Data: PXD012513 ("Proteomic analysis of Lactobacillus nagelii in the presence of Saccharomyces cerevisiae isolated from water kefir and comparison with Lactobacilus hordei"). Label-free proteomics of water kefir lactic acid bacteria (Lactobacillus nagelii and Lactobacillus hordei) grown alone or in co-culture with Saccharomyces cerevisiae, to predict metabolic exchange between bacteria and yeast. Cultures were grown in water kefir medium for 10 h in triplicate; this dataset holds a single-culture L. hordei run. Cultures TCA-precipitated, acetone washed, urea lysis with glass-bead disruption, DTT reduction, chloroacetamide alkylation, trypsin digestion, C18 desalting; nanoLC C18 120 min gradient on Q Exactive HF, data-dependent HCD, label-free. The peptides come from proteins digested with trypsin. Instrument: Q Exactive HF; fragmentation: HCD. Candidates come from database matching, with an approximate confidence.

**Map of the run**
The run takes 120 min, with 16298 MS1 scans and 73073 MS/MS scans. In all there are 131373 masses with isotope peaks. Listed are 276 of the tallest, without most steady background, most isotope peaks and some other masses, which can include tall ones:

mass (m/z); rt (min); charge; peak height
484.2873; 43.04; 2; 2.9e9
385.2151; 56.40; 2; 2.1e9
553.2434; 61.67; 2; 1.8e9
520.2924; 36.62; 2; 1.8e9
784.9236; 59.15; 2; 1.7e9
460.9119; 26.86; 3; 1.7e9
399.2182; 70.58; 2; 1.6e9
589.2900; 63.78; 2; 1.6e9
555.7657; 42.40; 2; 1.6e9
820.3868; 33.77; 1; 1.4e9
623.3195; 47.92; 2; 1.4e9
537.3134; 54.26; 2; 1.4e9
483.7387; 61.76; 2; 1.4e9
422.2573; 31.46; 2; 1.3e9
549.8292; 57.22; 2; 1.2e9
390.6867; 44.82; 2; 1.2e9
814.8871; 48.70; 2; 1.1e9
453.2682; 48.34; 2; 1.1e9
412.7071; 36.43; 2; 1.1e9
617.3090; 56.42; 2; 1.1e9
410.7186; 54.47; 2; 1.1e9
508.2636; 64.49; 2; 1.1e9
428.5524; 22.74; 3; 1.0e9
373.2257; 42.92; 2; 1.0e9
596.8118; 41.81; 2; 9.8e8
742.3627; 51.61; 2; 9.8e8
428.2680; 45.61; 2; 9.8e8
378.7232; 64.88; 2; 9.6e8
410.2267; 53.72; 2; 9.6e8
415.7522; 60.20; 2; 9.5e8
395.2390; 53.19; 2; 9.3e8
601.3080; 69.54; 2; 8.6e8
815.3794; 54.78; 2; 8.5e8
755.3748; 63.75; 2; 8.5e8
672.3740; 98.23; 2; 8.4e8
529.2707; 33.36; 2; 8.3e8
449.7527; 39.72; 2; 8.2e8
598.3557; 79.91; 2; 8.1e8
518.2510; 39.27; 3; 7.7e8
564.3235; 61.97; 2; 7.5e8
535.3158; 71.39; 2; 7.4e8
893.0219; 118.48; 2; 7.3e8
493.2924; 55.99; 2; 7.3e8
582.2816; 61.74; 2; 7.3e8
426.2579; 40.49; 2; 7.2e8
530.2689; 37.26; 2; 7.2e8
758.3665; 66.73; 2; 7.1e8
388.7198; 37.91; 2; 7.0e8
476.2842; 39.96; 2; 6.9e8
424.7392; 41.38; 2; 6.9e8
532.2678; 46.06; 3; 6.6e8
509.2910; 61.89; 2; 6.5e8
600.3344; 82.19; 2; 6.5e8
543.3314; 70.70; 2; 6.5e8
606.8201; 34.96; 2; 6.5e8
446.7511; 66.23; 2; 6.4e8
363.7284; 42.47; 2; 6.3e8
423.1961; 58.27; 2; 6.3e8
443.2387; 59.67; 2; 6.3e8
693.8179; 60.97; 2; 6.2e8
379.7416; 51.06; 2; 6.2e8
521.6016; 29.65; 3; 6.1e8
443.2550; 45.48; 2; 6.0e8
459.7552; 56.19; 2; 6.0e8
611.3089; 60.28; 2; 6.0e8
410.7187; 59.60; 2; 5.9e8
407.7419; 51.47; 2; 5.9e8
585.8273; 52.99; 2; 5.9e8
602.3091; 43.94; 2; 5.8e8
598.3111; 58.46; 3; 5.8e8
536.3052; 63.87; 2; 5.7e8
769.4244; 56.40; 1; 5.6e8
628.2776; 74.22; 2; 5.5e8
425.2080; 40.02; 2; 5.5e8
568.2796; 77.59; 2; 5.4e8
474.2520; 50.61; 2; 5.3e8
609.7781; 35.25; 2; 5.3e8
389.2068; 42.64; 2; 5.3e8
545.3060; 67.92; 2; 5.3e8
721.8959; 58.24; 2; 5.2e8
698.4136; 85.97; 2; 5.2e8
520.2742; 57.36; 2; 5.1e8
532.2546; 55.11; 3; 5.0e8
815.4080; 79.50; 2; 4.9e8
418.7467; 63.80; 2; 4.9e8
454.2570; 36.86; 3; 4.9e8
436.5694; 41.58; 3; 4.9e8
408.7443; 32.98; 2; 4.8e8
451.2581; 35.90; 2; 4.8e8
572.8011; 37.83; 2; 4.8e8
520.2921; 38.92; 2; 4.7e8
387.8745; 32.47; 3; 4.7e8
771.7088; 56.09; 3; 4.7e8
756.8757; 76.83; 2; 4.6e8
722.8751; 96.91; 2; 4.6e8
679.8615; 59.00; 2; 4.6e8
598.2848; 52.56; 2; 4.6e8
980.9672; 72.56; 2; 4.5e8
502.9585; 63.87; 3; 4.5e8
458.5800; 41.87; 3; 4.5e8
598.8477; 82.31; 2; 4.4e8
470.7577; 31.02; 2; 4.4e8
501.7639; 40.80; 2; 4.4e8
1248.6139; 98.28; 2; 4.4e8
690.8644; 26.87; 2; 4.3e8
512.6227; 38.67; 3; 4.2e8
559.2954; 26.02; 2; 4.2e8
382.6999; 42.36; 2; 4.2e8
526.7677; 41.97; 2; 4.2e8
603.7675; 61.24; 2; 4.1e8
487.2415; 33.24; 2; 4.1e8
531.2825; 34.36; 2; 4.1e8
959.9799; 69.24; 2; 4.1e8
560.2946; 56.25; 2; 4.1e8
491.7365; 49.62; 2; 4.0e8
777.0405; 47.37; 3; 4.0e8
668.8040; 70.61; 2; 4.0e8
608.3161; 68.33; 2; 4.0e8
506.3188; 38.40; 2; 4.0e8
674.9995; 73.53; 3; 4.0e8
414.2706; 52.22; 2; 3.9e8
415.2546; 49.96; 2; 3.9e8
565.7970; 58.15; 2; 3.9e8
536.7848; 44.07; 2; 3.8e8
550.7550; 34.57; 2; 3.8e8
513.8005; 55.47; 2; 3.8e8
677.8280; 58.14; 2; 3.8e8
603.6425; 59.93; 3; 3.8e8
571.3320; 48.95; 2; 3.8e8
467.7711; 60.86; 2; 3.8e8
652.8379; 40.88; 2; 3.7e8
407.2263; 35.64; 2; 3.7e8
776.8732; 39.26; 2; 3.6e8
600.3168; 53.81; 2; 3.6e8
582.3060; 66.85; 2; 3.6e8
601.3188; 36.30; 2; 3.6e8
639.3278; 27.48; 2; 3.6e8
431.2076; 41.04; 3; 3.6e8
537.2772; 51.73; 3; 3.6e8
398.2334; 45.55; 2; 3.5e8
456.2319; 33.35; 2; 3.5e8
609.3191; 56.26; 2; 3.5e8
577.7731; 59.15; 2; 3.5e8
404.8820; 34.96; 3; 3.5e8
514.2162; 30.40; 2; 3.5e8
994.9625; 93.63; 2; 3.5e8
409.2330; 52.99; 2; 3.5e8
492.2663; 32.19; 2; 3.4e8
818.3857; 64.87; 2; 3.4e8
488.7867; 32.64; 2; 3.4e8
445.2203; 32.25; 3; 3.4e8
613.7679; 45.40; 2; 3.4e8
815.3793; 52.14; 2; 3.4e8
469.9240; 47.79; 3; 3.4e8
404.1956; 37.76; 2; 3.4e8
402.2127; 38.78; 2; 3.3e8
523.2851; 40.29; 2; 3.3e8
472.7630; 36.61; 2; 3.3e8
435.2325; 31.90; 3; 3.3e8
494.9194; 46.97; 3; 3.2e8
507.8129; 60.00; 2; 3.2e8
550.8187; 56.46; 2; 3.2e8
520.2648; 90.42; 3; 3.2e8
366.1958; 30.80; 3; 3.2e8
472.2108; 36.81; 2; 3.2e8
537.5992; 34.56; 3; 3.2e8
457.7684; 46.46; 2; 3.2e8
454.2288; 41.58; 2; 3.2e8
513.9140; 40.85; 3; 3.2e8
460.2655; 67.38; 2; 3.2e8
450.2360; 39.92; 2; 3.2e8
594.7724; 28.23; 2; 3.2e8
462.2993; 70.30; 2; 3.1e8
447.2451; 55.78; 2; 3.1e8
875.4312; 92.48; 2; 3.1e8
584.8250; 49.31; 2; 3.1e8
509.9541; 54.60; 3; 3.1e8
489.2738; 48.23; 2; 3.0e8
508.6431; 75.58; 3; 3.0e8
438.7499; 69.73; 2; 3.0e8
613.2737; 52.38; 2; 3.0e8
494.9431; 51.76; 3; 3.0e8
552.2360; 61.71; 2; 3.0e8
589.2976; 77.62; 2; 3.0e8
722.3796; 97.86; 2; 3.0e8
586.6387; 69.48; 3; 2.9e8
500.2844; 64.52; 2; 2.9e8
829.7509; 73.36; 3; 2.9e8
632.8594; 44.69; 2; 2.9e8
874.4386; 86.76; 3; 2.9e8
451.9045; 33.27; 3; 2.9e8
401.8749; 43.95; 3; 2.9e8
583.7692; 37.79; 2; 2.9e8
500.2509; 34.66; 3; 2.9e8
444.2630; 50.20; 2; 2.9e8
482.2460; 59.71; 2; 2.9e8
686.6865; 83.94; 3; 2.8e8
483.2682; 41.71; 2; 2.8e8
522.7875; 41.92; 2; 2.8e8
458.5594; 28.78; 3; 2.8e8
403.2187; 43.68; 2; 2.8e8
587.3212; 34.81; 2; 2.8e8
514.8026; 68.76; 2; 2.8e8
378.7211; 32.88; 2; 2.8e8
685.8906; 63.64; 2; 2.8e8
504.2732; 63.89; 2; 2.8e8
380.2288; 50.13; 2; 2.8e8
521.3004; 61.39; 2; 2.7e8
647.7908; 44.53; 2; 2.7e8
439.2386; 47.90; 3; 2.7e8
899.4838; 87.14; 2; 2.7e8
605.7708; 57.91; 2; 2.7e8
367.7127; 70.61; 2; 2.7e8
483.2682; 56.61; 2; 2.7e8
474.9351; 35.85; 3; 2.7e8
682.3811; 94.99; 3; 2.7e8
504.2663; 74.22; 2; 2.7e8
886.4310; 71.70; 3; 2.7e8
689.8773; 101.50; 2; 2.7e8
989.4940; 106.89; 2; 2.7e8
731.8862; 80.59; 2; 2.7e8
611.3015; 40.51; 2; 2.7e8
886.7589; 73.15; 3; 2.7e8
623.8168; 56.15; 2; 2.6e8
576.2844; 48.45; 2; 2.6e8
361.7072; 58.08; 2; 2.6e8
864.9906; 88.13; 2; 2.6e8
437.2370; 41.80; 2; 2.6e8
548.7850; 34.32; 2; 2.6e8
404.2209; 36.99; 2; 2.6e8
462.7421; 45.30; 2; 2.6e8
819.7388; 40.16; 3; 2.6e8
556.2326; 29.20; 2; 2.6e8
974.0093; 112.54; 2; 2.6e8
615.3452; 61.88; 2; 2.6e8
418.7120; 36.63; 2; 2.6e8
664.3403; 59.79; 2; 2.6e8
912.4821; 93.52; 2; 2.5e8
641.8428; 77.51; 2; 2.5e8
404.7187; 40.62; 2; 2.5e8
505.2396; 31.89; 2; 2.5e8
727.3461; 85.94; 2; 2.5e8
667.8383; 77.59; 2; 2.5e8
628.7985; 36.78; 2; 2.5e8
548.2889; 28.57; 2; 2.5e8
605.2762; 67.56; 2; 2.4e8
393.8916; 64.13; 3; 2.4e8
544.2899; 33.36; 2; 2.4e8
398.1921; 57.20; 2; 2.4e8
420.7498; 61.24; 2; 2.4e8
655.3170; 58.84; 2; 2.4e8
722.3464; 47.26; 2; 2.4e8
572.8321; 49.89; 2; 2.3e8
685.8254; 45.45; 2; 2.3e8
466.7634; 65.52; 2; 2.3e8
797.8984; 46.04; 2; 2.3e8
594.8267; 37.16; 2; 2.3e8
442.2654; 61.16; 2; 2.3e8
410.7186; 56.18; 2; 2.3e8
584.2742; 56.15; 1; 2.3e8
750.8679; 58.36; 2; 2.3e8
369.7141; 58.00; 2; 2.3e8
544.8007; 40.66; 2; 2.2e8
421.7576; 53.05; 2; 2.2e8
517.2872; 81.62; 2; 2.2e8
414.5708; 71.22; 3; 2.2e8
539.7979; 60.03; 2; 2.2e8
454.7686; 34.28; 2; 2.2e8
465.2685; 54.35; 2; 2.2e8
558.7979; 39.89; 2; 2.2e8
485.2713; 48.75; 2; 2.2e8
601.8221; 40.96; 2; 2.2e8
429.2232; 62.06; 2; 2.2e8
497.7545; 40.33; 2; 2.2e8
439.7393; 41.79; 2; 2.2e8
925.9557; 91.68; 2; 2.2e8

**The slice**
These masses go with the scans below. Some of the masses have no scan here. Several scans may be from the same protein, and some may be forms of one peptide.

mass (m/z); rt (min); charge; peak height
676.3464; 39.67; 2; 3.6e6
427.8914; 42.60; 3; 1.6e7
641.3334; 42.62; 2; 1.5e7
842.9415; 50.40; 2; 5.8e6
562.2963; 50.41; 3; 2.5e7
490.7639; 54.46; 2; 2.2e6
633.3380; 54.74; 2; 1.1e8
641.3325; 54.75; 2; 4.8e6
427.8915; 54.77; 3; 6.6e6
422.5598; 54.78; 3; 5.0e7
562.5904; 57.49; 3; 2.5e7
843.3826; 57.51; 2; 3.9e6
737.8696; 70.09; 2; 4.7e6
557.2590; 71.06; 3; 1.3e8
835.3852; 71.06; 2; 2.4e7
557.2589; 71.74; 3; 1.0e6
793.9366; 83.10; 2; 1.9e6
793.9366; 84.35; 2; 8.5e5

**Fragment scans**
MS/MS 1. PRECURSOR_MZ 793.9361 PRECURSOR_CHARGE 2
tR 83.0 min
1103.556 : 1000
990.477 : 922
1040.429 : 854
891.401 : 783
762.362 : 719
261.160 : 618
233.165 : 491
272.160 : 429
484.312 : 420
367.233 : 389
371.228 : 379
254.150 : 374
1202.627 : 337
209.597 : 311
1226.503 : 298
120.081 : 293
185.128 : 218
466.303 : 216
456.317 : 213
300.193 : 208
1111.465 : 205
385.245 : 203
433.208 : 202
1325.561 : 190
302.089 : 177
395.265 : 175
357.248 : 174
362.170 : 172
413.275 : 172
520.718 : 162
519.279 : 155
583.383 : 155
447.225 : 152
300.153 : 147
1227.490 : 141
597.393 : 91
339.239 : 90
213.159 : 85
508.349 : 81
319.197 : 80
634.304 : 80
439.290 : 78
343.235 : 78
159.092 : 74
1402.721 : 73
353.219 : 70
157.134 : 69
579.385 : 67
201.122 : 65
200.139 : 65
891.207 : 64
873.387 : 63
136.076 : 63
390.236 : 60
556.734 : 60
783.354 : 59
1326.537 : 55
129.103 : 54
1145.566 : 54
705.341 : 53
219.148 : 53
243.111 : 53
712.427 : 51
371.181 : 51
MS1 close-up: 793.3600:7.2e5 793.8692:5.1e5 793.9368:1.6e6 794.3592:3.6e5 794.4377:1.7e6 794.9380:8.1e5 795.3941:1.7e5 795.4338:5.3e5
Top candidate: IASLVLVEGADEATAK
Match confidence: near certain, 99%
Identified fragments: 129.103: y1-H2O, 157.134: a2, 185.128: b2, 200.139: y2-H2O, 201.122: y2-NH3, 213.159: int LV, 254.150: b3-H2O, 272.160: b3, 300.193: int SLV, 319.197: y3, 357.248: a4, 367.233: b4-H2O, 371.228: int ASLV, 385.245: b4, 390.236: y4, 413.275: int SLVL, 456.317: a5, 466.303: b5-H2O, 484.312: b5, 519.279: y5, 579.385: b6-H2O, 597.393: b6, 634.304: y6, 705.341: y7, 762.362: y8, 873.387: y9-H2O, 891.401: y9, 990.477: y10, 1103.556: y11, 1202.627: y12

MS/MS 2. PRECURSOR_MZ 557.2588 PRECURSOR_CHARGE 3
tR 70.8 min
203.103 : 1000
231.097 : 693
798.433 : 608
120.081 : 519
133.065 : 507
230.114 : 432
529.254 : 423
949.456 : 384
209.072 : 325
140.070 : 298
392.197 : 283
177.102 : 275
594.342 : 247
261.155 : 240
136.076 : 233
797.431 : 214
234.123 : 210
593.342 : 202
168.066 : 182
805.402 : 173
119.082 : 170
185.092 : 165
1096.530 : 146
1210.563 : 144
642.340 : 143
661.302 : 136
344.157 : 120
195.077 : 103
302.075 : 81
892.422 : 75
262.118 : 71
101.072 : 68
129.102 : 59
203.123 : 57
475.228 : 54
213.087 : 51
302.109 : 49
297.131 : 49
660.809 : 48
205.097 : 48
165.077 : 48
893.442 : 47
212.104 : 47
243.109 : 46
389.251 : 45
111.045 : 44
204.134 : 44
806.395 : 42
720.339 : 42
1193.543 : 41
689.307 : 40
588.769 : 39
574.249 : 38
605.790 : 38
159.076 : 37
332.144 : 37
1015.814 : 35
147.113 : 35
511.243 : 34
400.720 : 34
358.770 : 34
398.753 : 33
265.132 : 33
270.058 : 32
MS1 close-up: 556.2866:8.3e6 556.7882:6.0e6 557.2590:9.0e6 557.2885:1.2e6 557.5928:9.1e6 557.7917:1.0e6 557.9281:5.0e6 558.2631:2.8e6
Top candidate: TETQNFGSYLHMGGK
Match confidence: near certain, 99%
Identified fragments: 101.072: imm. Q, 120.081: imm. F, 129.102: y1-H2O, 136.076: imm. Y, 147.113: y1, 177.102: int FG-CO, 203.103: a2, 204.134: y2, 205.097: int FG, 212.104: int TQ-H2O, 213.087: b2-H2O, 230.114: int TQ, 231.097: b2, 234.123: int NF-CO, 243.109: int QN, 261.155: y3, 262.118: int NF, 265.132: y5^2, 332.144: b3, 344.157: int TQN, 392.197: y4, 475.228: y9^2, 529.254: y5, 574.249: b5, 605.790: y11^2, 642.340: y6, 660.809: y12-H2O^2, 661.302: y12-NH3^2, 720.339: y13^2, 805.402: y7, 892.422: y8, 949.456: y9, 1096.530: y10, 1193.543: y11-NH3, 1210.563: y11

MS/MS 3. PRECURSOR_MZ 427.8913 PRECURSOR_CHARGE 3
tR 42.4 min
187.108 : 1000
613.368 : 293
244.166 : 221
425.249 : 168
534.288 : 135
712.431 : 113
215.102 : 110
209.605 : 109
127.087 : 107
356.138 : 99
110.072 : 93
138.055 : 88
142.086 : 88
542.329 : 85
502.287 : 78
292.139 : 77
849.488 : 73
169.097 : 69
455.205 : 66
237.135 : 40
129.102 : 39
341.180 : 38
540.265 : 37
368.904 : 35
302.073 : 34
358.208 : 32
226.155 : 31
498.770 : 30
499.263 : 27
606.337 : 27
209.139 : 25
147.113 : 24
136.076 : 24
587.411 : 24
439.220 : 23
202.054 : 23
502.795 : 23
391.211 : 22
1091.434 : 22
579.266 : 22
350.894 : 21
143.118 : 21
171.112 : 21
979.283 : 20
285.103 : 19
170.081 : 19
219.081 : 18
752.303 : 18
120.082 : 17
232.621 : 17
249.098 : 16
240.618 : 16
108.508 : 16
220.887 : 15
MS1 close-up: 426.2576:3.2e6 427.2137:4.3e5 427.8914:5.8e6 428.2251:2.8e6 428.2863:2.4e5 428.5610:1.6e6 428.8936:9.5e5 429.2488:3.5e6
Top candidate: DVAM[Oxidation]HVAAINPK
Match confidence: near certain, 99%
Identified fragments: 110.072: imm. H, 129.102: y1-H2O, 143.118: int VA-CO, 147.113: y1, 171.112: int VA, 187.108: a2, 209.139: int HV-CO, 215.102: b2, 219.081: int AM[Oxidation], 226.155: y2-H2O, 237.135: int HV, 244.166: y2, 285.103: int M[Oxidation]H, 341.180: y3-NH3, 356.138: int AM[Oxidation]H, 358.208: y3, 425.249: y8^2, 455.205: int VAM[Oxidation]H, 498.770: y9^2, 502.287: y10-CH4SO^2, 534.288: y10^2, 542.329: y5, 613.368: y6, 712.431: y7, 849.488: y8

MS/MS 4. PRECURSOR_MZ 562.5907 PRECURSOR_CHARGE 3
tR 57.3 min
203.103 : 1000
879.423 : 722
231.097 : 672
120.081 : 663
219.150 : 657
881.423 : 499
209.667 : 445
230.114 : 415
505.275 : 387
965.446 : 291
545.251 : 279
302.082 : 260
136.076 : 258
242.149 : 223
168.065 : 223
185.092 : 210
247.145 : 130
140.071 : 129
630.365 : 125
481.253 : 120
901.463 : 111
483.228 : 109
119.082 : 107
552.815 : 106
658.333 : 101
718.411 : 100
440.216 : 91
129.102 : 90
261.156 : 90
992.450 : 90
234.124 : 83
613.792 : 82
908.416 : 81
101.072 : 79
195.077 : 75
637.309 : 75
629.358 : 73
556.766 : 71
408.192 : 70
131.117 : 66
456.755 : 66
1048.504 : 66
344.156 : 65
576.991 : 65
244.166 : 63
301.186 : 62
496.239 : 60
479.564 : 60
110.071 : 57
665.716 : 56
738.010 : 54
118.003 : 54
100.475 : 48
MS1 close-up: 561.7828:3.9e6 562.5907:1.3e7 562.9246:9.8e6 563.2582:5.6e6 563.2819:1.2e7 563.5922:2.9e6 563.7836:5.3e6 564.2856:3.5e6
Compared with scan 2, this peptide measures about 16.00 Da heavier. Recurring here: scan 2's b2 and y3. Shifted by that mass, divided by the ion's charge: that scan's y4 to 408.192, y5 to 545.251, y6 to 658.333, y9 to 965.446, y9^2 to 483.228.
Top candidate: TETQNFGSYLHM[Oxidation]GGK
Match confidence: near certain, 99%
Identified fragments: 101.072: imm. Q, 110.071: imm. H, 120.081: imm. F, 129.102: y1-H2O, 136.076: imm. Y, 203.103: a2, 231.097: b2, 261.156: y3, 344.156: int TQN, 408.192: y4, 481.253: y5-CH4SO, 483.228: y9^2, 545.251: y5, 556.766: y10^2, 613.792: y11^2, 658.333: y6, 965.446: y9

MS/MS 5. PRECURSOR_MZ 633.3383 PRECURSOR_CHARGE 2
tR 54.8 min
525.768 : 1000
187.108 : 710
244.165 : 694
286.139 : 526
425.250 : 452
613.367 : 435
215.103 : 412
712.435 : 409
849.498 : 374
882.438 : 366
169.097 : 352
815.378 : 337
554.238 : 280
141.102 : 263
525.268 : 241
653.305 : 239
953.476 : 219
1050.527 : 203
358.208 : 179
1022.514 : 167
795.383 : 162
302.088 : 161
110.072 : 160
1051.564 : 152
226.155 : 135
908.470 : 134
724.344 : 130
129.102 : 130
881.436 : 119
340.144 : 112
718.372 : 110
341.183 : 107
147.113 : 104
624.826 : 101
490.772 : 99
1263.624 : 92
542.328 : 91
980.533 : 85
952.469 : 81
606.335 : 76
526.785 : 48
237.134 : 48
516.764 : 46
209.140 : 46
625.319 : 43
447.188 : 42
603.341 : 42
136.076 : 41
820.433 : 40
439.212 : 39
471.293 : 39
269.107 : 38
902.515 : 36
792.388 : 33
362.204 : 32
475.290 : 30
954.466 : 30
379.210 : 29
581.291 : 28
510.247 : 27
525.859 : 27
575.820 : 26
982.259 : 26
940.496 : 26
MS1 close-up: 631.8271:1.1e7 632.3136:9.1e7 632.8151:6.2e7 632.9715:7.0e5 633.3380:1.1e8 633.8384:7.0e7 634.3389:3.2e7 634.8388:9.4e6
Against scan 3, the neutral mass is about 15.99 Da lighter. Shared peaks include that scan's y1, y2, y3, y5, y6, y7, y8 and y8^2. Moved by the same mass, divided by the ion's charge: that scan's y9^2 to 490.772.
Top candidate: DVAMHVAAINPK
Match confidence: near certain, 99%
Identified fragments: 110.072: imm. H, 129.102: y1-H2O, 147.113: y1, 187.108: a2, 209.140: int HV-CO, 215.103: b2, 226.155: y2-H2O, 237.134: int HV, 244.165: y2, 269.107: int MH, 286.139: b3, 340.144: int AMH, 341.183: y3-NH3, 358.208: y3, 379.210: int HVAA, 425.250: y8^2, 439.212: int VAMH, 471.293: y4, 490.772: y9^2, 542.328: y5, 554.238: b5, 575.820: y11^2, 613.367: y6, 624.826: p-NH3^2, 653.305: b6, 712.435: y7, 724.344: b7, 795.383: b8, 849.498: y8, 908.470: b9, 980.533: y9, 1022.514: b10, 1051.564: y10

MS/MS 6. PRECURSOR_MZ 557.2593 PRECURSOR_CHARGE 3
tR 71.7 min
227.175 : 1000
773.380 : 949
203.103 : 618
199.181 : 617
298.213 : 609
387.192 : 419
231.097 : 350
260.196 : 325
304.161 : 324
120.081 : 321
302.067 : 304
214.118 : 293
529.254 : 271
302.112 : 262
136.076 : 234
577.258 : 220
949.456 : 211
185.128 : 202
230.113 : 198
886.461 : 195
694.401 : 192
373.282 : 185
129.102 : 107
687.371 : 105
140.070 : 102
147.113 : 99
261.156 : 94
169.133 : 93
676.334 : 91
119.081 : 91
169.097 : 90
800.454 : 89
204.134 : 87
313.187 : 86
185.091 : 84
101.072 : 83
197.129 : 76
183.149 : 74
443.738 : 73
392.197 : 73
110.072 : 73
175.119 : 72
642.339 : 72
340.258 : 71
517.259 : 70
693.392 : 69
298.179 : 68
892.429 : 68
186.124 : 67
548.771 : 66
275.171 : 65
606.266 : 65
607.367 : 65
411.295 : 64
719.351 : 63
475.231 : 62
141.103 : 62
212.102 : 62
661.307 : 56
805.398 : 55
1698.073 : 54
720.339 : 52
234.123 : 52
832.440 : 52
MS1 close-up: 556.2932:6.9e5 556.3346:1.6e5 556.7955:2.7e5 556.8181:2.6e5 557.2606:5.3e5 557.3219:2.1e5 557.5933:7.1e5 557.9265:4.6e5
Same precursor as scan 2. The peaks in common include scan 2's y4, y5, y6, y7, y8, y9, y9^2 and y13^2.
Top candidate: TETQNFGSYLHMGGK
Match confidence: near certain, 99%
Identified fragments: 101.072: imm. Q, 110.072: imm. H, 120.081: imm. F, 129.102: y1-H2O, 136.076: imm. Y, 147.113: y1, 186.124: y2-H2O, 203.103: a2, 204.134: y2, 231.097: b2, 261.156: y3, 392.197: y4, 475.231: y9^2, 529.254: y5, 548.771: y10^2, 642.339: y6, 661.307: y12-NH3^2, 720.339: y13^2, 805.398: y7, 892.429: y8, 949.456: y9

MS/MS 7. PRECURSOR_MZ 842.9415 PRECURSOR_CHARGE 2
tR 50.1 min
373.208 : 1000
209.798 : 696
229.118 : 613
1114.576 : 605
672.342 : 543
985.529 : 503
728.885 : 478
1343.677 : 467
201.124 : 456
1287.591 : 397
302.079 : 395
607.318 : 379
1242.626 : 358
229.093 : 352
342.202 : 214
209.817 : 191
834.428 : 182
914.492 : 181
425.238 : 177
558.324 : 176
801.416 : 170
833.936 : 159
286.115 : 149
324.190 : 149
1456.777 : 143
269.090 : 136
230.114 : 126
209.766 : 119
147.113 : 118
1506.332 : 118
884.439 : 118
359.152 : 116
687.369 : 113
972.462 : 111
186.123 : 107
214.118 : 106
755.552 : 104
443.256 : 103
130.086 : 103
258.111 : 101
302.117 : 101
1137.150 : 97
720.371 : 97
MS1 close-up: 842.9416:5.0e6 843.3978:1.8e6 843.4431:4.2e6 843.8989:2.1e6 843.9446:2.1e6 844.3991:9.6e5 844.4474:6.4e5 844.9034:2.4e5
Top candidate: EVLTQEALNEGKPEK
Match confidence: near certain, 99%
Identified fragments: 130.086: y1-NH3, 147.113: y1, 186.123: int GK, 201.124: a2, 229.118: b2, 230.114: int TQ, 324.190: b3-H2O, 342.202: b3, 373.208: y3, 425.238: b4-H2O, 558.324: y5, 672.342: y12^2, 687.369: y6, 720.371: y13-NH3^2, 728.885: y13^2, 801.416: y7, 833.936: p-H2O^2, 834.428: p-NH3^2, 914.492: y8, 985.529: y9, 1114.576: y10, 1242.626: y11, 1343.677: y12, 1456.777: y13

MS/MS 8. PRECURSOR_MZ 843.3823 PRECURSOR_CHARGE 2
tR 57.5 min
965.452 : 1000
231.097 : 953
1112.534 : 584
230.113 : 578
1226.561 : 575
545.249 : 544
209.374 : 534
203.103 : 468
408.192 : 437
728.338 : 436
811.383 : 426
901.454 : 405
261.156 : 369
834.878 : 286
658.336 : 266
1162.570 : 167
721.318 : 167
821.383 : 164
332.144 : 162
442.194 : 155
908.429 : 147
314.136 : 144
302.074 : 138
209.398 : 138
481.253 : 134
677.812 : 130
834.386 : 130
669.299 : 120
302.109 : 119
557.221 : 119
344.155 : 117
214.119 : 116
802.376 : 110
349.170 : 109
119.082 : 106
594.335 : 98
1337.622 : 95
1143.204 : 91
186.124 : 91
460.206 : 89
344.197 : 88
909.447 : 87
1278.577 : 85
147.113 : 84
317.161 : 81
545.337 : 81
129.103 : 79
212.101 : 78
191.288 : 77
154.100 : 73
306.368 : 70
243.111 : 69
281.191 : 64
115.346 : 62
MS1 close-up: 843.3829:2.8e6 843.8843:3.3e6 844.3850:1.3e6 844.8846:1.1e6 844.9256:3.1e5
The same neutral mass as scan 4, in a different charge state and at about the same time. Shared peaks include that scan's b2, y3, y4, y5, y6 and y9.
Top candidate: TETQNFGSYLHM[Oxidation]GGK
Match confidence: near certain, 99%
Identified fragments: 129.103: y1-H2O, 147.113: y1, 186.124: y2-H2O, 203.103: a2, 212.101: int TQ-H2O, 230.113: int TQ, 231.097: b2, 243.111: int QN, 261.156: y3, 314.136: b3-H2O, 332.144: b3, 344.155: int TQN, 408.192: y4, 442.194: b4-H2O, 460.206: b4, 481.253: y5-CH4SO, 545.249: y5, 557.221: b5-NH3, 594.335: y6-CH4SO, 658.336: y6, 669.299: y12-NH3^2, 677.812: y12^2, 721.318: b6, 728.338: y13^2, 811.383: p-CH4SO^2, 834.386: p-H2O^2, 834.878: p-NH3^2, 901.454: y9-CH4SO, 908.429: y8, 965.452: y9, 1112.534: y10, 1162.570: y11-CH4SO, 1226.561: y11, 1278.577: b11

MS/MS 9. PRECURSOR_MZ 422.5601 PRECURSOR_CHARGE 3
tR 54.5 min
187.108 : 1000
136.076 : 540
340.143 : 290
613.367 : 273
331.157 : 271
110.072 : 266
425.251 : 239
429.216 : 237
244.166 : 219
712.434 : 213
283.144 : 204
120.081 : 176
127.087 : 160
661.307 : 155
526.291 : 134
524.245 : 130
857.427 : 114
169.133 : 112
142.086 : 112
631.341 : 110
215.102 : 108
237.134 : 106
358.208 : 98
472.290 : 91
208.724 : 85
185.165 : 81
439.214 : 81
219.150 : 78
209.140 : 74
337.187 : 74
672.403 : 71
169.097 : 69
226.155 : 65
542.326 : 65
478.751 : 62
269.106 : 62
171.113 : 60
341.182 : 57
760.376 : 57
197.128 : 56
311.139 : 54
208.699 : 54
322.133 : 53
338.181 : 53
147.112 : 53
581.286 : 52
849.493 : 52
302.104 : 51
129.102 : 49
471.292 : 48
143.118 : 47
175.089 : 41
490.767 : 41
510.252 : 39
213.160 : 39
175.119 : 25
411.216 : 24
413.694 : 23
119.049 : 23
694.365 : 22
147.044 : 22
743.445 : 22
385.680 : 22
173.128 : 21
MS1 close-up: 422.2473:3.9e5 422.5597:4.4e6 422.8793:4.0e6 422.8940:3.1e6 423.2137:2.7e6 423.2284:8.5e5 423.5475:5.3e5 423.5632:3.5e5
Same neutral mass as scan 5, at another charge and at about the same time. The peaks in common include scan 5's y3, y4, y5, y6, y7, y8, y8^2 and y9^2.
Top candidate: DVAMHVAAINPK
Match confidence: near certain, 99%
Identified fragments: 110.072: imm. H, 129.102: y1-H2O, 147.112: y1, 187.108: a2, 215.102: b2, 226.155: y2-H2O, 244.166: y2, 340.143: int AMH, 341.182: y3-NH3, 358.208: y3, 425.251: y8^2, 439.214: int VAMH, 471.292: y4, 490.767: y9^2, 526.291: y10^2, 542.326: y5, 613.367: y6, 712.434: y7, 849.493: y8
Probable second peptide in the scan: YFVPVHGEYR [z=3] - 175.119: y1, 311.139: b2, 338.181: y2, 524.245: y4, 661.307: y5, 760.376: y6, 857.427: y7

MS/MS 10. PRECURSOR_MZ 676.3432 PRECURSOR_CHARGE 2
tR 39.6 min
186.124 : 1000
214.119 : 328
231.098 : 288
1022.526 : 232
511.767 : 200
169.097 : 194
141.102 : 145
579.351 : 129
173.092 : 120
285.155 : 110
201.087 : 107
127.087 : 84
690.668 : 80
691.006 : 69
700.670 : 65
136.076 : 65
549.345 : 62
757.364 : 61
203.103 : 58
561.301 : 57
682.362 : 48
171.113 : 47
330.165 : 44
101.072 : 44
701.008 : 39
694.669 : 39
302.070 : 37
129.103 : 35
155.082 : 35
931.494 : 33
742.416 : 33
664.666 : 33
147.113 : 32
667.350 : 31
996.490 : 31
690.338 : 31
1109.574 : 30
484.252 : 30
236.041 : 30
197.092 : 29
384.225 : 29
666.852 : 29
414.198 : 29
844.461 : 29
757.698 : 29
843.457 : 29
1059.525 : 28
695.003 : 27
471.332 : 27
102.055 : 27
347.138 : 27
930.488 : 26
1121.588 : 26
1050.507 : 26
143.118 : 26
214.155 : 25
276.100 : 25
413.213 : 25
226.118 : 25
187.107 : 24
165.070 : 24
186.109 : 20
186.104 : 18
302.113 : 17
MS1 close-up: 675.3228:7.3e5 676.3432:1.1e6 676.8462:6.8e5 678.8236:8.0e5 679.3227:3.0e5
Top candidate: TEVPAQELAHEK
Match confidence: very likely, 90%
Identified fragments: 101.072: imm. Q, 102.055: imm. E, 129.103: y1-H2O, 147.113: y1, 203.103: a2, 231.098: b2, 330.165: b3, 413.213: y3, 484.252: y4, 511.767: y9^2, 561.301: y10^2, 1022.526: y9, 1121.588: y10

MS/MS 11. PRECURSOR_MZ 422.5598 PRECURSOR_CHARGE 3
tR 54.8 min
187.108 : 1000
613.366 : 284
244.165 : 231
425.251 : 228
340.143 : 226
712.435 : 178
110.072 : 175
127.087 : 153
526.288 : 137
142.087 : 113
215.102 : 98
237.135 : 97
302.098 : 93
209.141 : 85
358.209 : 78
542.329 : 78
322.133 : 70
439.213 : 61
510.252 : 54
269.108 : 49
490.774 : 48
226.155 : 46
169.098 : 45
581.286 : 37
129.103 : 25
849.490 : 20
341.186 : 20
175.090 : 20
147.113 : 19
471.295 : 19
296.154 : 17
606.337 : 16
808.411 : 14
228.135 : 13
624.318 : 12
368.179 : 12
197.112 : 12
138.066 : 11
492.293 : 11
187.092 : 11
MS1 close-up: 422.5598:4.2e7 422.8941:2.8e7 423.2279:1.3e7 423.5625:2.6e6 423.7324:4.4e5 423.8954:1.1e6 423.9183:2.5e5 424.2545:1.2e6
Same precursor as scan 9 and at about the same time. Shared peaks include that scan's y4, y5, y6, y7, y8, y8^2, y9^2 and y10^2.
Top candidate: DVAMHVAAINPK
Match confidence: near certain, 99%
Identified fragments: 110.072: imm. H, 129.103: y1-H2O, 147.113: y1, 187.108: a2, 209.141: int HV-CO, 215.102: b2, 226.155: y2-H2O, 228.135: int IN, 237.135: int HV, 244.165: y2, 269.108: int MH, 340.143: int AMH, 341.186: y3-NH3, 358.209: y3, 425.251: y8^2, 439.213: int VAMH, 471.295: y4, 490.774: y9^2, 526.288: y10^2, 542.329: y5, 613.366: y6, 712.435: y7, 849.490: y8

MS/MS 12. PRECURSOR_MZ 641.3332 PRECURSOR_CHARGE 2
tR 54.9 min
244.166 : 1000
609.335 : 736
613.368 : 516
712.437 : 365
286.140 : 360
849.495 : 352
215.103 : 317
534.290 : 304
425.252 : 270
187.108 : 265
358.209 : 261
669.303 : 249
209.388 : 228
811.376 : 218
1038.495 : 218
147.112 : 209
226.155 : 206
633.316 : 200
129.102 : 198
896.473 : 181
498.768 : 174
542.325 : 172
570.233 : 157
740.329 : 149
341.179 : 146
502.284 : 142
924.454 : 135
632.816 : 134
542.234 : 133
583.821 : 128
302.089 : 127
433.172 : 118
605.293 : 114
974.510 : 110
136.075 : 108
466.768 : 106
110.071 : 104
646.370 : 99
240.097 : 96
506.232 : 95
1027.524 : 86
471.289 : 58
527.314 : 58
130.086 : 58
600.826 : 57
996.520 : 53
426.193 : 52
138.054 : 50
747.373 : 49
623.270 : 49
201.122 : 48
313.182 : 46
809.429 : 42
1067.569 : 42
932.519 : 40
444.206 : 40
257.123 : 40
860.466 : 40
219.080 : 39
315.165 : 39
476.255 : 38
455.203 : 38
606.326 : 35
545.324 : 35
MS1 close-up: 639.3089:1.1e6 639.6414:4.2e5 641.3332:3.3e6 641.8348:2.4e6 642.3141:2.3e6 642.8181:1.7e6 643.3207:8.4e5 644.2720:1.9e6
Same neutral mass as scan 3, in a different charge state, but 12 min later. Recurring here: scan 3's y3, y5, y6, y7, y8, y8^2, y9^2 and y10^2.
Top candidate: DVAM[Oxidation]HVAAINPK
Match confidence: near certain, 99%
Identified fragments: 110.071: imm. H, 129.102: y1-H2O, 130.086: y1-NH3, 147.112: y1, 187.108: a2, 215.103: b2, 219.080: int AM[Oxidation], 226.155: y2-H2O, 244.166: y2, 286.140: b3, 341.179: y3-NH3, 358.209: y3, 425.252: y8^2, 433.172: b4, 455.203: int VAM[Oxidation]H, 466.768: y9-CH4SO^2, 471.289: y4, 498.768: y9^2, 502.284: y10-CH4SO^2, 506.232: b5-CH4SO, 534.290: y10^2, 542.325: y5, 570.233: b5, 583.821: y11^2, 609.335: p-CH4SO^2, 613.368: y6, 632.816: p-NH3^2, 633.316: p-NH3^2 iso1, 669.303: b6, 712.437: y7, 740.329: b7, 747.373: b8-CH4SO, 811.376: b8, 849.495: y8, 860.466: b9-CH4SO, 924.454: b9, 974.510: b10-CH4SO, 996.520: y9, 1038.495: b10, 1067.569: y10

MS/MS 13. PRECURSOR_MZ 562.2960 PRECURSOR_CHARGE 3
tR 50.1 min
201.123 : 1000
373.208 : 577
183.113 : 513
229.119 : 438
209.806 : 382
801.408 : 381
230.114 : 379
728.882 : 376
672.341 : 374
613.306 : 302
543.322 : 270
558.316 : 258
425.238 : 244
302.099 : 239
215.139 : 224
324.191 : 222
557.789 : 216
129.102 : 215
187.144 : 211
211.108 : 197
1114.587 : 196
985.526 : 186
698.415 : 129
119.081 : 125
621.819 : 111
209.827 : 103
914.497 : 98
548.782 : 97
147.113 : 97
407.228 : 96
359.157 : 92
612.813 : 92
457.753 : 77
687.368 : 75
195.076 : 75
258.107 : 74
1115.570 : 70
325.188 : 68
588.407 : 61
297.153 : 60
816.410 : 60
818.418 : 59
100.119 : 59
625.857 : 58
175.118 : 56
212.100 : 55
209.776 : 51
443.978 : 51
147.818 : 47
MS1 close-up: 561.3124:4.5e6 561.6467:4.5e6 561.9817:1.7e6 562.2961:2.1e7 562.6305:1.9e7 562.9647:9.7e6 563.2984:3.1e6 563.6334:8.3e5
The same neutral mass as scan 7, in a different charge state and at about the same time. Recurring here: scan 7's y5, y6, y7, y8, y9, y10, y12^2 and y13^2.
Top candidate: EVLTQEALNEGKPEK
Match confidence: near certain, 99%
Identified fragments: 129.102: y1-H2O, 147.113: y1, 187.144: int LT-CO, 201.123: a2, 211.108: b2-H2O, 215.139: int LT, 229.119: b2, 230.114: int TQ, 258.107: int QE, 324.191: b3-H2O, 359.157: int TQE, 373.208: y3, 425.238: b4-H2O, 457.753: y8^2, 548.782: y10-H2O^2, 557.789: y10^2, 558.316: y5, 612.813: y11-H2O^2, 613.306: y11-NH3^2, 621.819: y11^2, 672.341: y12^2, 687.368: y6, 728.882: y13^2, 801.408: y7, 914.497: y8, 985.526: y9, 1114.587: y10

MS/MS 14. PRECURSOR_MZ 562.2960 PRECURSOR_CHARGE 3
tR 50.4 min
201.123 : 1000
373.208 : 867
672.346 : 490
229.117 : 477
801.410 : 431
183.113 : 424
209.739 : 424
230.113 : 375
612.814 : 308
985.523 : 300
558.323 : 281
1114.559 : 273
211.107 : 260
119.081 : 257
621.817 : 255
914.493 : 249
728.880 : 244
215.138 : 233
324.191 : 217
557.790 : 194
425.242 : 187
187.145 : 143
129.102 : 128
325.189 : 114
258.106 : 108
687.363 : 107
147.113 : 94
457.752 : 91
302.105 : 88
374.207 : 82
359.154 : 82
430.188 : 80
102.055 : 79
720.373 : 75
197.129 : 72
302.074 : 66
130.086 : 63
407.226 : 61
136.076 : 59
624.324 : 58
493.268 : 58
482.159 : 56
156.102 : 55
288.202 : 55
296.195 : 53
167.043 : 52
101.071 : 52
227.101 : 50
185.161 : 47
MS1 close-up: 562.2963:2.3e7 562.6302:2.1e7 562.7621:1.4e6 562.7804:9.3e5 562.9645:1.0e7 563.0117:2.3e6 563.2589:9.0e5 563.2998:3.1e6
Same precursor as scan 13 and at about the same time. Shared peaks include that scan's y7, y8, y8^2, y9, y10^2, y11^2, y12^2 and y13^2.
Top candidate: EVLTQEALNEGKPEK
Match confidence: near certain, 99%
Identified fragments: 101.071: imm. Q, 102.055: a1, 129.102: y1-H2O, 130.086: y1-NH3, 147.113: y1, 187.145: int LT-CO, 197.129: int LT-H2O, 201.123: a2, 211.107: b2-H2O, 215.138: int LT, 227.101: int PE, 229.117: b2, 230.113: int TQ, 258.106: int QE, 324.191: b3-H2O, 359.154: int TQE, 373.208: y3, 425.242: b4-H2O, 457.752: y8^2, 493.268: y9^2, 557.790: y10^2, 558.323: y5, 612.814: y11-H2O^2, 621.817: y11^2, 672.346: y12^2, 687.363: y6, 720.373: y13-NH3^2, 728.880: y13^2, 801.410: y7, 914.493: y8, 985.523: y9, 1114.559: y10

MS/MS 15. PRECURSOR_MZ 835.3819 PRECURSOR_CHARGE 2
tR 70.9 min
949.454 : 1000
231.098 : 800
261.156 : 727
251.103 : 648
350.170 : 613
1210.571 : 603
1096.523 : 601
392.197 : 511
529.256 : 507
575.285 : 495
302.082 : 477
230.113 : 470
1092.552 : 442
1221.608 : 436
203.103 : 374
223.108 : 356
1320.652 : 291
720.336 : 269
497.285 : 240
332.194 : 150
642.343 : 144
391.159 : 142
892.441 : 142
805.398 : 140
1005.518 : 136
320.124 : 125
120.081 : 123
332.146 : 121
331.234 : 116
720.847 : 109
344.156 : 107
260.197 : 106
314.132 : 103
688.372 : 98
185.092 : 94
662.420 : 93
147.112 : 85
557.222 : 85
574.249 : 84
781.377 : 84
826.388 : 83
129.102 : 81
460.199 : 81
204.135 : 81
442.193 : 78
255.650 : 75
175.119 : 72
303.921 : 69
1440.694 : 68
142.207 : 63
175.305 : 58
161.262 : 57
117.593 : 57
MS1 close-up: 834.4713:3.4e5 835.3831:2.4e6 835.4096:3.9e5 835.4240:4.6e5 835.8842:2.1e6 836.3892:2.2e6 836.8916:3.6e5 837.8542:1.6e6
Same neutral mass as scan 2, in a different charge state and at about the same time. The peaks in common include scan 2's y5, y6, y7, y8, y9, y10, y11 and y13^2.
Top candidate: TETQNFGSYLHMGGK
Match confidence: near certain, 99%
Identified fragments: 120.081: imm. F, 129.102: y1-H2O, 147.112: y1, 203.103: a2, 204.135: y2, 230.113: int TQ, 231.098: b2, 261.156: y3, 314.132: b3-H2O, 332.146: b3, 344.156: int TQN, 392.197: y4, 442.193: b4-H2O, 460.199: b4, 529.256: y5, 557.222: b5-NH3, 574.249: b5, 642.343: y6, 720.336: y13^2, 805.398: y7, 826.388: p-H2O^2, 892.441: y8, 949.454: y9, 1096.523: y10, 1210.571: y11
Probable second peptide in the scan: SYVVESGDTLSSIANK [z=2] - 251.103: b2, 332.194: y3, 350.170: b3, 1005.518: y10, 1092.552: y11

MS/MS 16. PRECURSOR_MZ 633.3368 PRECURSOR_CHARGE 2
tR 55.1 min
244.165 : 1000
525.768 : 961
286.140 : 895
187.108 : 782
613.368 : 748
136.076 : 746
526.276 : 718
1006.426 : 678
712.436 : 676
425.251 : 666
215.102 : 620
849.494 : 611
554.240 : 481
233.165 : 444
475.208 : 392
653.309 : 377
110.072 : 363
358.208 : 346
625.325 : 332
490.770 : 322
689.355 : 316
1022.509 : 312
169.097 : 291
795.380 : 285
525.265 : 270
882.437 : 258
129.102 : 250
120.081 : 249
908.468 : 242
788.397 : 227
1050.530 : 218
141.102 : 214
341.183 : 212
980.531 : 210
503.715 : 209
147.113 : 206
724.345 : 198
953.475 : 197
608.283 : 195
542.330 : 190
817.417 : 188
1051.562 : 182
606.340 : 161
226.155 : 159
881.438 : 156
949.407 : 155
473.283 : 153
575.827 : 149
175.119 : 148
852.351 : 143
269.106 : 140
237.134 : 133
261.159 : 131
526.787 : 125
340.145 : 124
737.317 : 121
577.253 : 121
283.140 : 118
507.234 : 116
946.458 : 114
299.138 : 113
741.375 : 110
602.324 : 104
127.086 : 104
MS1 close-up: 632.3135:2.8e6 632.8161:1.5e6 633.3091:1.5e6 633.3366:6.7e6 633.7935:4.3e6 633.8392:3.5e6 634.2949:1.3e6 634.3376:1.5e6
Same neutral mass as scan 9, at another charge. Recurring here: scan 9's y2, y3, y5, y6, y7, y8, y8^2 and y9^2.
Top candidate: DVAMHVAAINPK
Match confidence: near certain, 99%
Identified fragments: 110.072: imm. H, 129.102: y1-H2O, 147.113: y1, 187.108: a2, 215.102: b2, 226.155: y2-H2O, 237.134: int HV, 244.165: y2, 269.106: int MH, 286.140: b3, 340.145: int AMH, 341.183: y3-NH3, 358.208: y3, 425.251: y8^2, 490.770: y9^2, 542.330: y5, 554.240: b5, 575.827: y11^2, 613.368: y6, 653.309: b6, 712.436: y7, 724.345: b7, 795.380: b8, 849.494: y8, 908.468: b9, 980.531: y9, 1022.509: b10
Probable second peptide in the scan: LFGPDETMSNR [z=2] - 175.119: y1, 261.159: b2, 507.234: y4, 608.283: y5, 852.351: y7, 949.407: y8, 1006.426: y9

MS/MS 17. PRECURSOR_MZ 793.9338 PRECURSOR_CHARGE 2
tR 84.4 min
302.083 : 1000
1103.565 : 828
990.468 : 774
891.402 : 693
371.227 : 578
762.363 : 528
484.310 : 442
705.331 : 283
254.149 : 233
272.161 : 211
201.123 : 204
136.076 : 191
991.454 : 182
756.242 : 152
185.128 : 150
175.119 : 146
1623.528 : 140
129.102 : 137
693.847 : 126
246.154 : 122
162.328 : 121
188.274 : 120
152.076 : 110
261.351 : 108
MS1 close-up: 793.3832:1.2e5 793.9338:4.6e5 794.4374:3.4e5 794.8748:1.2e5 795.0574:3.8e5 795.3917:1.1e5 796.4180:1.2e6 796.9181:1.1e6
The same precursor as scan 1. The peaks in common include scan 1's b2, b3, b5, y7, y8, y9, y10 and y11.
Top candidate: IASLVLVEGADEATAK
Match confidence: very likely, 90%
Identified fragments: 129.102: y1-H2O, 185.128: b2, 201.123: y2-NH3, 254.149: b3-H2O, 272.161: b3, 371.227: int ASLV, 484.310: b5, 705.331: y7, 762.363: y8, 891.402: y9, 990.468: y10, 1103.565: y11

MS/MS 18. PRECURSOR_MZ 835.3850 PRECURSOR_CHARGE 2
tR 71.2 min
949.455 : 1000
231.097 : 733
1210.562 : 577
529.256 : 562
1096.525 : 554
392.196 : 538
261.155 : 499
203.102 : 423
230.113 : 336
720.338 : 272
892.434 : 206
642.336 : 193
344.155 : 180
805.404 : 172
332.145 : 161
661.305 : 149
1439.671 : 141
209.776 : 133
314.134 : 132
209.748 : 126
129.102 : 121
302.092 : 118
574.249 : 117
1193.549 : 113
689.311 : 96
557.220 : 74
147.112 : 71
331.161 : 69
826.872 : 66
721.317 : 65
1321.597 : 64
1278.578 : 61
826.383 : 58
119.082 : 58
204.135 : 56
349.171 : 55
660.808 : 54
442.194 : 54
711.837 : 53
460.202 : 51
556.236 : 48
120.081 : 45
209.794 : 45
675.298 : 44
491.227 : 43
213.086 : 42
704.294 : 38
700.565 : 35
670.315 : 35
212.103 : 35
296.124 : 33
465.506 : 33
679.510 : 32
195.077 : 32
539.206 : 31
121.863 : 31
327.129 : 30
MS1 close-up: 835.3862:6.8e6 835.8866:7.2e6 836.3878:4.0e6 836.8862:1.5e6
The same neutral mass as scan 6, in a different charge state and at about the same time. Recurring here: scan 6's y3, y4, y5, y6, y7, y8, y9 and y13^2.
Top candidate: TETQNFGSYLHMGGK
Match confidence: near certain, 99%
Identified fragments: 120.081: imm. F, 129.102: y1-H2O, 147.112: y1, 203.102: a2, 204.135: y2, 212.103: int TQ-H2O, 213.086: b2-H2O, 230.113: int TQ, 231.097: b2, 261.155: y3, 314.134: b3-H2O, 332.145: b3, 344.155: int TQN, 392.196: y4, 442.194: b4-H2O, 460.202: b4, 491.227: int TQNF, 529.256: y5, 556.236: b5-H2O, 557.220: b5-NH3, 574.249: b5, 642.336: y6, 660.808: y12-H2O^2, 661.305: y12-NH3^2, 704.294: b6-NH3, 711.837: y13-NH3^2, 720.338: y13^2, 721.317: b6, 805.404: y7, 826.383: p-H2O^2, 826.872: p-NH3^2, 892.434: y8, 949.455: y9, 1096.525: y10, 1193.549: y11-NH3, 1210.562: y11, 1278.578: b11, 1321.597: y12-NH3, 1439.671: y13

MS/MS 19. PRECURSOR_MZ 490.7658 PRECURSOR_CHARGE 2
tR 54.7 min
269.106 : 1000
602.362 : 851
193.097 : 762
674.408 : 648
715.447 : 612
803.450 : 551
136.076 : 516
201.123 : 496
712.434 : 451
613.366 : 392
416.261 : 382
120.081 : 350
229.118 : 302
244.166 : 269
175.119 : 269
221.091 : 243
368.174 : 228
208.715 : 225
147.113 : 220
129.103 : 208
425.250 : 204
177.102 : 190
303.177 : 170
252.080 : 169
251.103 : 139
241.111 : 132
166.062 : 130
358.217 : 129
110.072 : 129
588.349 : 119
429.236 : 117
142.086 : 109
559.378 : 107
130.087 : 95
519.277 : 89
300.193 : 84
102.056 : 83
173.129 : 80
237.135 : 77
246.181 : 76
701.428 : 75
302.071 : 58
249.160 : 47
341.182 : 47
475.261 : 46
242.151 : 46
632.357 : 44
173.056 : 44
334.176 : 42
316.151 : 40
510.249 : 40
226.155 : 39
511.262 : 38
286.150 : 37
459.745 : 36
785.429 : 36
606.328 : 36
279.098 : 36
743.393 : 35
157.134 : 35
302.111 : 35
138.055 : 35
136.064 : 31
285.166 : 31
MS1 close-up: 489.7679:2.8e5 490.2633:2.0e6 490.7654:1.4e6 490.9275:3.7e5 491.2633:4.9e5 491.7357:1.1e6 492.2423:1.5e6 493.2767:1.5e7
Against scan 11, the neutral mass is about 285.14 Da lighter. Recurring here: scan 11's y1, y2, y6, y7 and y8^2.
Top candidate: MHVAAINPK
Match confidence: very likely, 90%
Identified fragments: 110.072: imm. H, 129.103: y1-H2O, 130.087: y1-NH3, 147.113: y1, 226.155: y2-H2O, 241.111: a2, 242.151: int VAA, 244.166: y2, 269.106: b2, 341.182: y3-NH3, 368.174: b3, 425.250: y8^2, 510.249: b5, 613.366: y6, 712.434: y7

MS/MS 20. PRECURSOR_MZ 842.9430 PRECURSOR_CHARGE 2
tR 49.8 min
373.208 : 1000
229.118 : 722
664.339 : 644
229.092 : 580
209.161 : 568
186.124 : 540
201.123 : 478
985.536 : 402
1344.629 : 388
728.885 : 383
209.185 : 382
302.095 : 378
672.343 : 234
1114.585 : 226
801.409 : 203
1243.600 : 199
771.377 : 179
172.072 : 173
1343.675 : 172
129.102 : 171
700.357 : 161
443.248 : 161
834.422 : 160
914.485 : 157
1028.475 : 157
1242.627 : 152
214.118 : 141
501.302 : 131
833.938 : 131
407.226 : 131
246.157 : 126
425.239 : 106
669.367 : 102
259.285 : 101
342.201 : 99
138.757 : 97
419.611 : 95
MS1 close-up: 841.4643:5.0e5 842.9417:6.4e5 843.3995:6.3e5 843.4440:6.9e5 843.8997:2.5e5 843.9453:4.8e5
Same precursor as scan 7 and at about the same time. Shared peaks include scan 7's y7, y8, y9, y10, y11, y12, y12^2 and y13^2.
Top candidate: EVLTQEALNEGKPEK
Match confidence: near certain, 99%
Identified fragments: 129.102: y1-H2O, 186.124: int GK, 201.123: a2, 229.118: b2, 342.201: b3, 373.208: y3, 425.239: b4-H2O, 443.248: b4, 501.302: y4, 672.343: y12^2, 700.357: b6, 728.885: y13^2, 771.377: b7, 801.409: y7, 833.938: p-H2O^2, 834.422: p-NH3^2, 914.485: y8, 985.536: y9, 1114.585: y10, 1242.627: y11, 1343.675: y12

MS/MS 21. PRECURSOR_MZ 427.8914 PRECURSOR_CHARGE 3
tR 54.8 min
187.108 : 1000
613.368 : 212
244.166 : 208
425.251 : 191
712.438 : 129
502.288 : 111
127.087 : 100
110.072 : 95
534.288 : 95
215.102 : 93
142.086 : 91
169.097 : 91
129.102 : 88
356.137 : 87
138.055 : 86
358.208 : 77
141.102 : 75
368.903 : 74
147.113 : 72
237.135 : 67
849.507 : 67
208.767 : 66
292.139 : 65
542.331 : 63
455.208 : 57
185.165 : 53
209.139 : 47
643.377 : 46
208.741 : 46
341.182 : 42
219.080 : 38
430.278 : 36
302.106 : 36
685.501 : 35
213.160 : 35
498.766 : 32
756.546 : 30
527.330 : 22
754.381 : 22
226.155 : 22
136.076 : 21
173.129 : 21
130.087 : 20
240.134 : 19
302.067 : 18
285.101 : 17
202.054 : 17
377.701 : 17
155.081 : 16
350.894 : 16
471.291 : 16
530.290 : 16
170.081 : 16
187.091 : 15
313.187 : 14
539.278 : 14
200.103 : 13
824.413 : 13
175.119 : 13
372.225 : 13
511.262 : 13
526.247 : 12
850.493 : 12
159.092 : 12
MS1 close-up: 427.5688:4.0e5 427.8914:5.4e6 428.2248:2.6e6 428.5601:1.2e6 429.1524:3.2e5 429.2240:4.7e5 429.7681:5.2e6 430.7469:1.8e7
Same precursor as scan 3, but 12 min later. Recurring here: that scan's y2, y3, y5, y6, y7, y8^2, y9^2 and y10^2.
Top candidate: DVAM[Oxidation]HVAAINPK
Match confidence: near certain, 99%
Identified fragments: 110.072: imm. H, 129.102: y1-H2O, 130.087: y1-NH3, 147.113: y1, 187.108: a2, 209.139: int HV-CO, 215.102: b2, 219.080: int AM[Oxidation], 226.155: y2-H2O, 237.135: int HV, 244.166: y2, 285.101: int M[Oxidation]H, 341.182: y3-NH3, 356.137: int AM[Oxidation]H, 358.208: y3, 425.251: y8^2, 455.208: int VAM[Oxidation]H, 471.291: y4, 498.766: y9^2, 502.288: y10-CH4SO^2, 534.288: y10^2, 542.331: y5, 613.368: y6, 712.438: y7

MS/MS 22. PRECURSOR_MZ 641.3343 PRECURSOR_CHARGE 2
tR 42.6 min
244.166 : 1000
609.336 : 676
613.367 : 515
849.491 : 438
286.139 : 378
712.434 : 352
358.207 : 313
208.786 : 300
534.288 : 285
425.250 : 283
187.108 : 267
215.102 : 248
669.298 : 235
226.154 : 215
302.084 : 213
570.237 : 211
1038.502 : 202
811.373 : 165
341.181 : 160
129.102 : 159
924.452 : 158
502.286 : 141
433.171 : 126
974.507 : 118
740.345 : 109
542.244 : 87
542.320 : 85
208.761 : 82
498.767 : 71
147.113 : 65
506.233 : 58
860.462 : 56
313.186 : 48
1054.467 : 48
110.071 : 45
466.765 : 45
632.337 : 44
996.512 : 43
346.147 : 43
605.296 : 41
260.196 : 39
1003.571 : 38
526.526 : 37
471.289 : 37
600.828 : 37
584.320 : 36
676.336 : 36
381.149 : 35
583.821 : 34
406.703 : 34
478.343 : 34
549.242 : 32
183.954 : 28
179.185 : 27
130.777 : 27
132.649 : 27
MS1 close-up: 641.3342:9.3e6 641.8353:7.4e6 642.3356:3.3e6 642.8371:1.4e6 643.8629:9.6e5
The same neutral mass as scan 21, in a different charge state, but 12 min earlier. Shared peaks include scan 21's y3, y4, y5, y6, y7, y8^2, y9^2 and y10^2.
Top candidate: DVAM[Oxidation]HVAAINPK
Match confidence: near certain, 99%
Identified fragments: 110.071: imm. H, 129.102: y1-H2O, 147.113: y1, 187.108: a2, 215.102: b2, 226.154: y2-H2O, 244.166: y2, 286.139: b3, 341.181: y3-NH3, 358.207: y3, 425.250: y8^2, 433.171: b4, 466.765: y9-CH4SO^2, 471.289: y4, 498.767: y9^2, 502.286: y10-CH4SO^2, 506.233: b5-CH4SO, 534.288: y10^2, 542.320: y5, 570.237: b5, 583.821: y11^2, 584.320: y11^2 iso1, 609.336: p-CH4SO^2, 613.367: y6, 632.337: p-H2O^2, 669.298: b6, 676.336: b7-CH4SO, 712.434: y7, 740.345: b7, 811.373: b8, 849.491: y8, 860.462: b9-CH4SO, 924.452: b9, 974.507: b10-CH4SO, 1003.571: y10-CH4SO, 1038.502: b10

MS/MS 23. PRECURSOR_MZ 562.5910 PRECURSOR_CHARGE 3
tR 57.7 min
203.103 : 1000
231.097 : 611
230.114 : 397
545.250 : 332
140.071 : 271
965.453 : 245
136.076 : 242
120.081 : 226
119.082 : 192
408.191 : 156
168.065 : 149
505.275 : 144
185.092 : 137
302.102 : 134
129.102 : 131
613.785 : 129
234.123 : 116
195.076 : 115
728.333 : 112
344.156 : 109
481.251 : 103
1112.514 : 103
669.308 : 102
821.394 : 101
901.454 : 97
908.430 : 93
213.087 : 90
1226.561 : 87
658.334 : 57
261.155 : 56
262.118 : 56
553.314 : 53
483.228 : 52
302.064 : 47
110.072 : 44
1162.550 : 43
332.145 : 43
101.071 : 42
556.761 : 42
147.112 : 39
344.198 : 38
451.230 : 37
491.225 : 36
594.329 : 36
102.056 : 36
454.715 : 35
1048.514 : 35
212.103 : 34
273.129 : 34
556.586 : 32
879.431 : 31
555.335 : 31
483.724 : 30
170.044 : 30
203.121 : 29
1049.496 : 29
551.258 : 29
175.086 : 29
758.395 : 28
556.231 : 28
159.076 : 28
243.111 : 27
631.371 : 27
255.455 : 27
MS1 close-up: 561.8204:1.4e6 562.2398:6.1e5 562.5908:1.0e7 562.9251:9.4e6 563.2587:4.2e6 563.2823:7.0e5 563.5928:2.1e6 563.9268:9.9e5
Same precursor as scan 4 and at about the same time. Shared peaks include that scan's y3, y4, y5, y6, y9, y9^2, y10^2 and y11^2.
Top candidate: TETQNFGSYLHM[Oxidation]GGK
Match confidence: near certain, 99%
Identified fragments: 101.071: imm. Q, 102.056: imm. E, 110.072: imm. H, 120.081: imm. F, 129.102: y1-H2O, 136.076: imm. Y, 147.112: y1, 203.103: a2, 212.103: int TQ-H2O, 213.087: b2-H2O, 230.114: int TQ, 231.097: b2, 234.123: int NF-CO, 243.111: int QN, 261.155: y3, 262.118: int NF, 273.129: y5^2, 332.145: b3, 344.156: int TQN, 408.191: y4, 451.230: y9-CH4SO^2, 454.715: y8^2, 481.251: y5-CH4SO, 483.228: y9^2, 491.225: int TQNF, 545.250: y5, 556.231: b5-H2O, 556.586: p-H2O^3, 556.761: y10^2, 613.785: y11^2, 658.334: y6, 728.333: y13^2, 821.394: y7, 901.454: y9-CH4SO, 908.430: y8, 965.453: y9, 1048.514: y10-CH4SO, 1112.514: y10, 1226.561: y11

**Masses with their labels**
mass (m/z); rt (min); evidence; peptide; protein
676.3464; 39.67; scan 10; TEVPAQELAHEK; tsf
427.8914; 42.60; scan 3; DVAM[Oxidation]HVAAINPK; tsf
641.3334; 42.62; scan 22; DVAM[Oxidation]HVAAINPK; tsf
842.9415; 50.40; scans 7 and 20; EVLTQEALNEGKPEK; tsf
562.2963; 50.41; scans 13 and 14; EVLTQEALNEGKPEK; tsf
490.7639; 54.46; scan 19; MHVAAINPK; tsf
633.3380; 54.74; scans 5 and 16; DVAMHVAAINPK; tsf
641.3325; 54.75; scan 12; DVAM[Oxidation]HVAAINPK; tsf
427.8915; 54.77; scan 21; DVAM[Oxidation]HVAAINPK; tsf
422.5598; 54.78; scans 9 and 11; DVAMHVAAINPK; tsf
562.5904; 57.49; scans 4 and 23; TETQNFGSYLHM[Oxidation]GGK; tsf
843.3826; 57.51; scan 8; TETQNFGSYLHM[Oxidation]GGK; tsf
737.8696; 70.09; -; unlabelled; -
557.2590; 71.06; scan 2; TETQNFGSYLHMGGK; tsf
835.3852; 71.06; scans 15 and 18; TETQNFGSYLHMGGK; tsf
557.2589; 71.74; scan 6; TETQNFGSYLHMGGK; tsf
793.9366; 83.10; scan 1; IASLVLVEGADEATAK; tsf
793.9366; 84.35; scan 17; IASLVLVEGADEATAK; tsf

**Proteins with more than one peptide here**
- Scans 1, 2, 3, 4, 5, 6, 7, 8, 9, 10, 11, 12, 13, 14, 15, 16, 17, 18, 19, 20, 21, 22 and 23: 6 peptides of Elongation factor Ts (tsf, A0A3Q8CM13, Liquorilactobacillus hordei). These scans cover residues 147-189 and 194-220 of its 292 residues.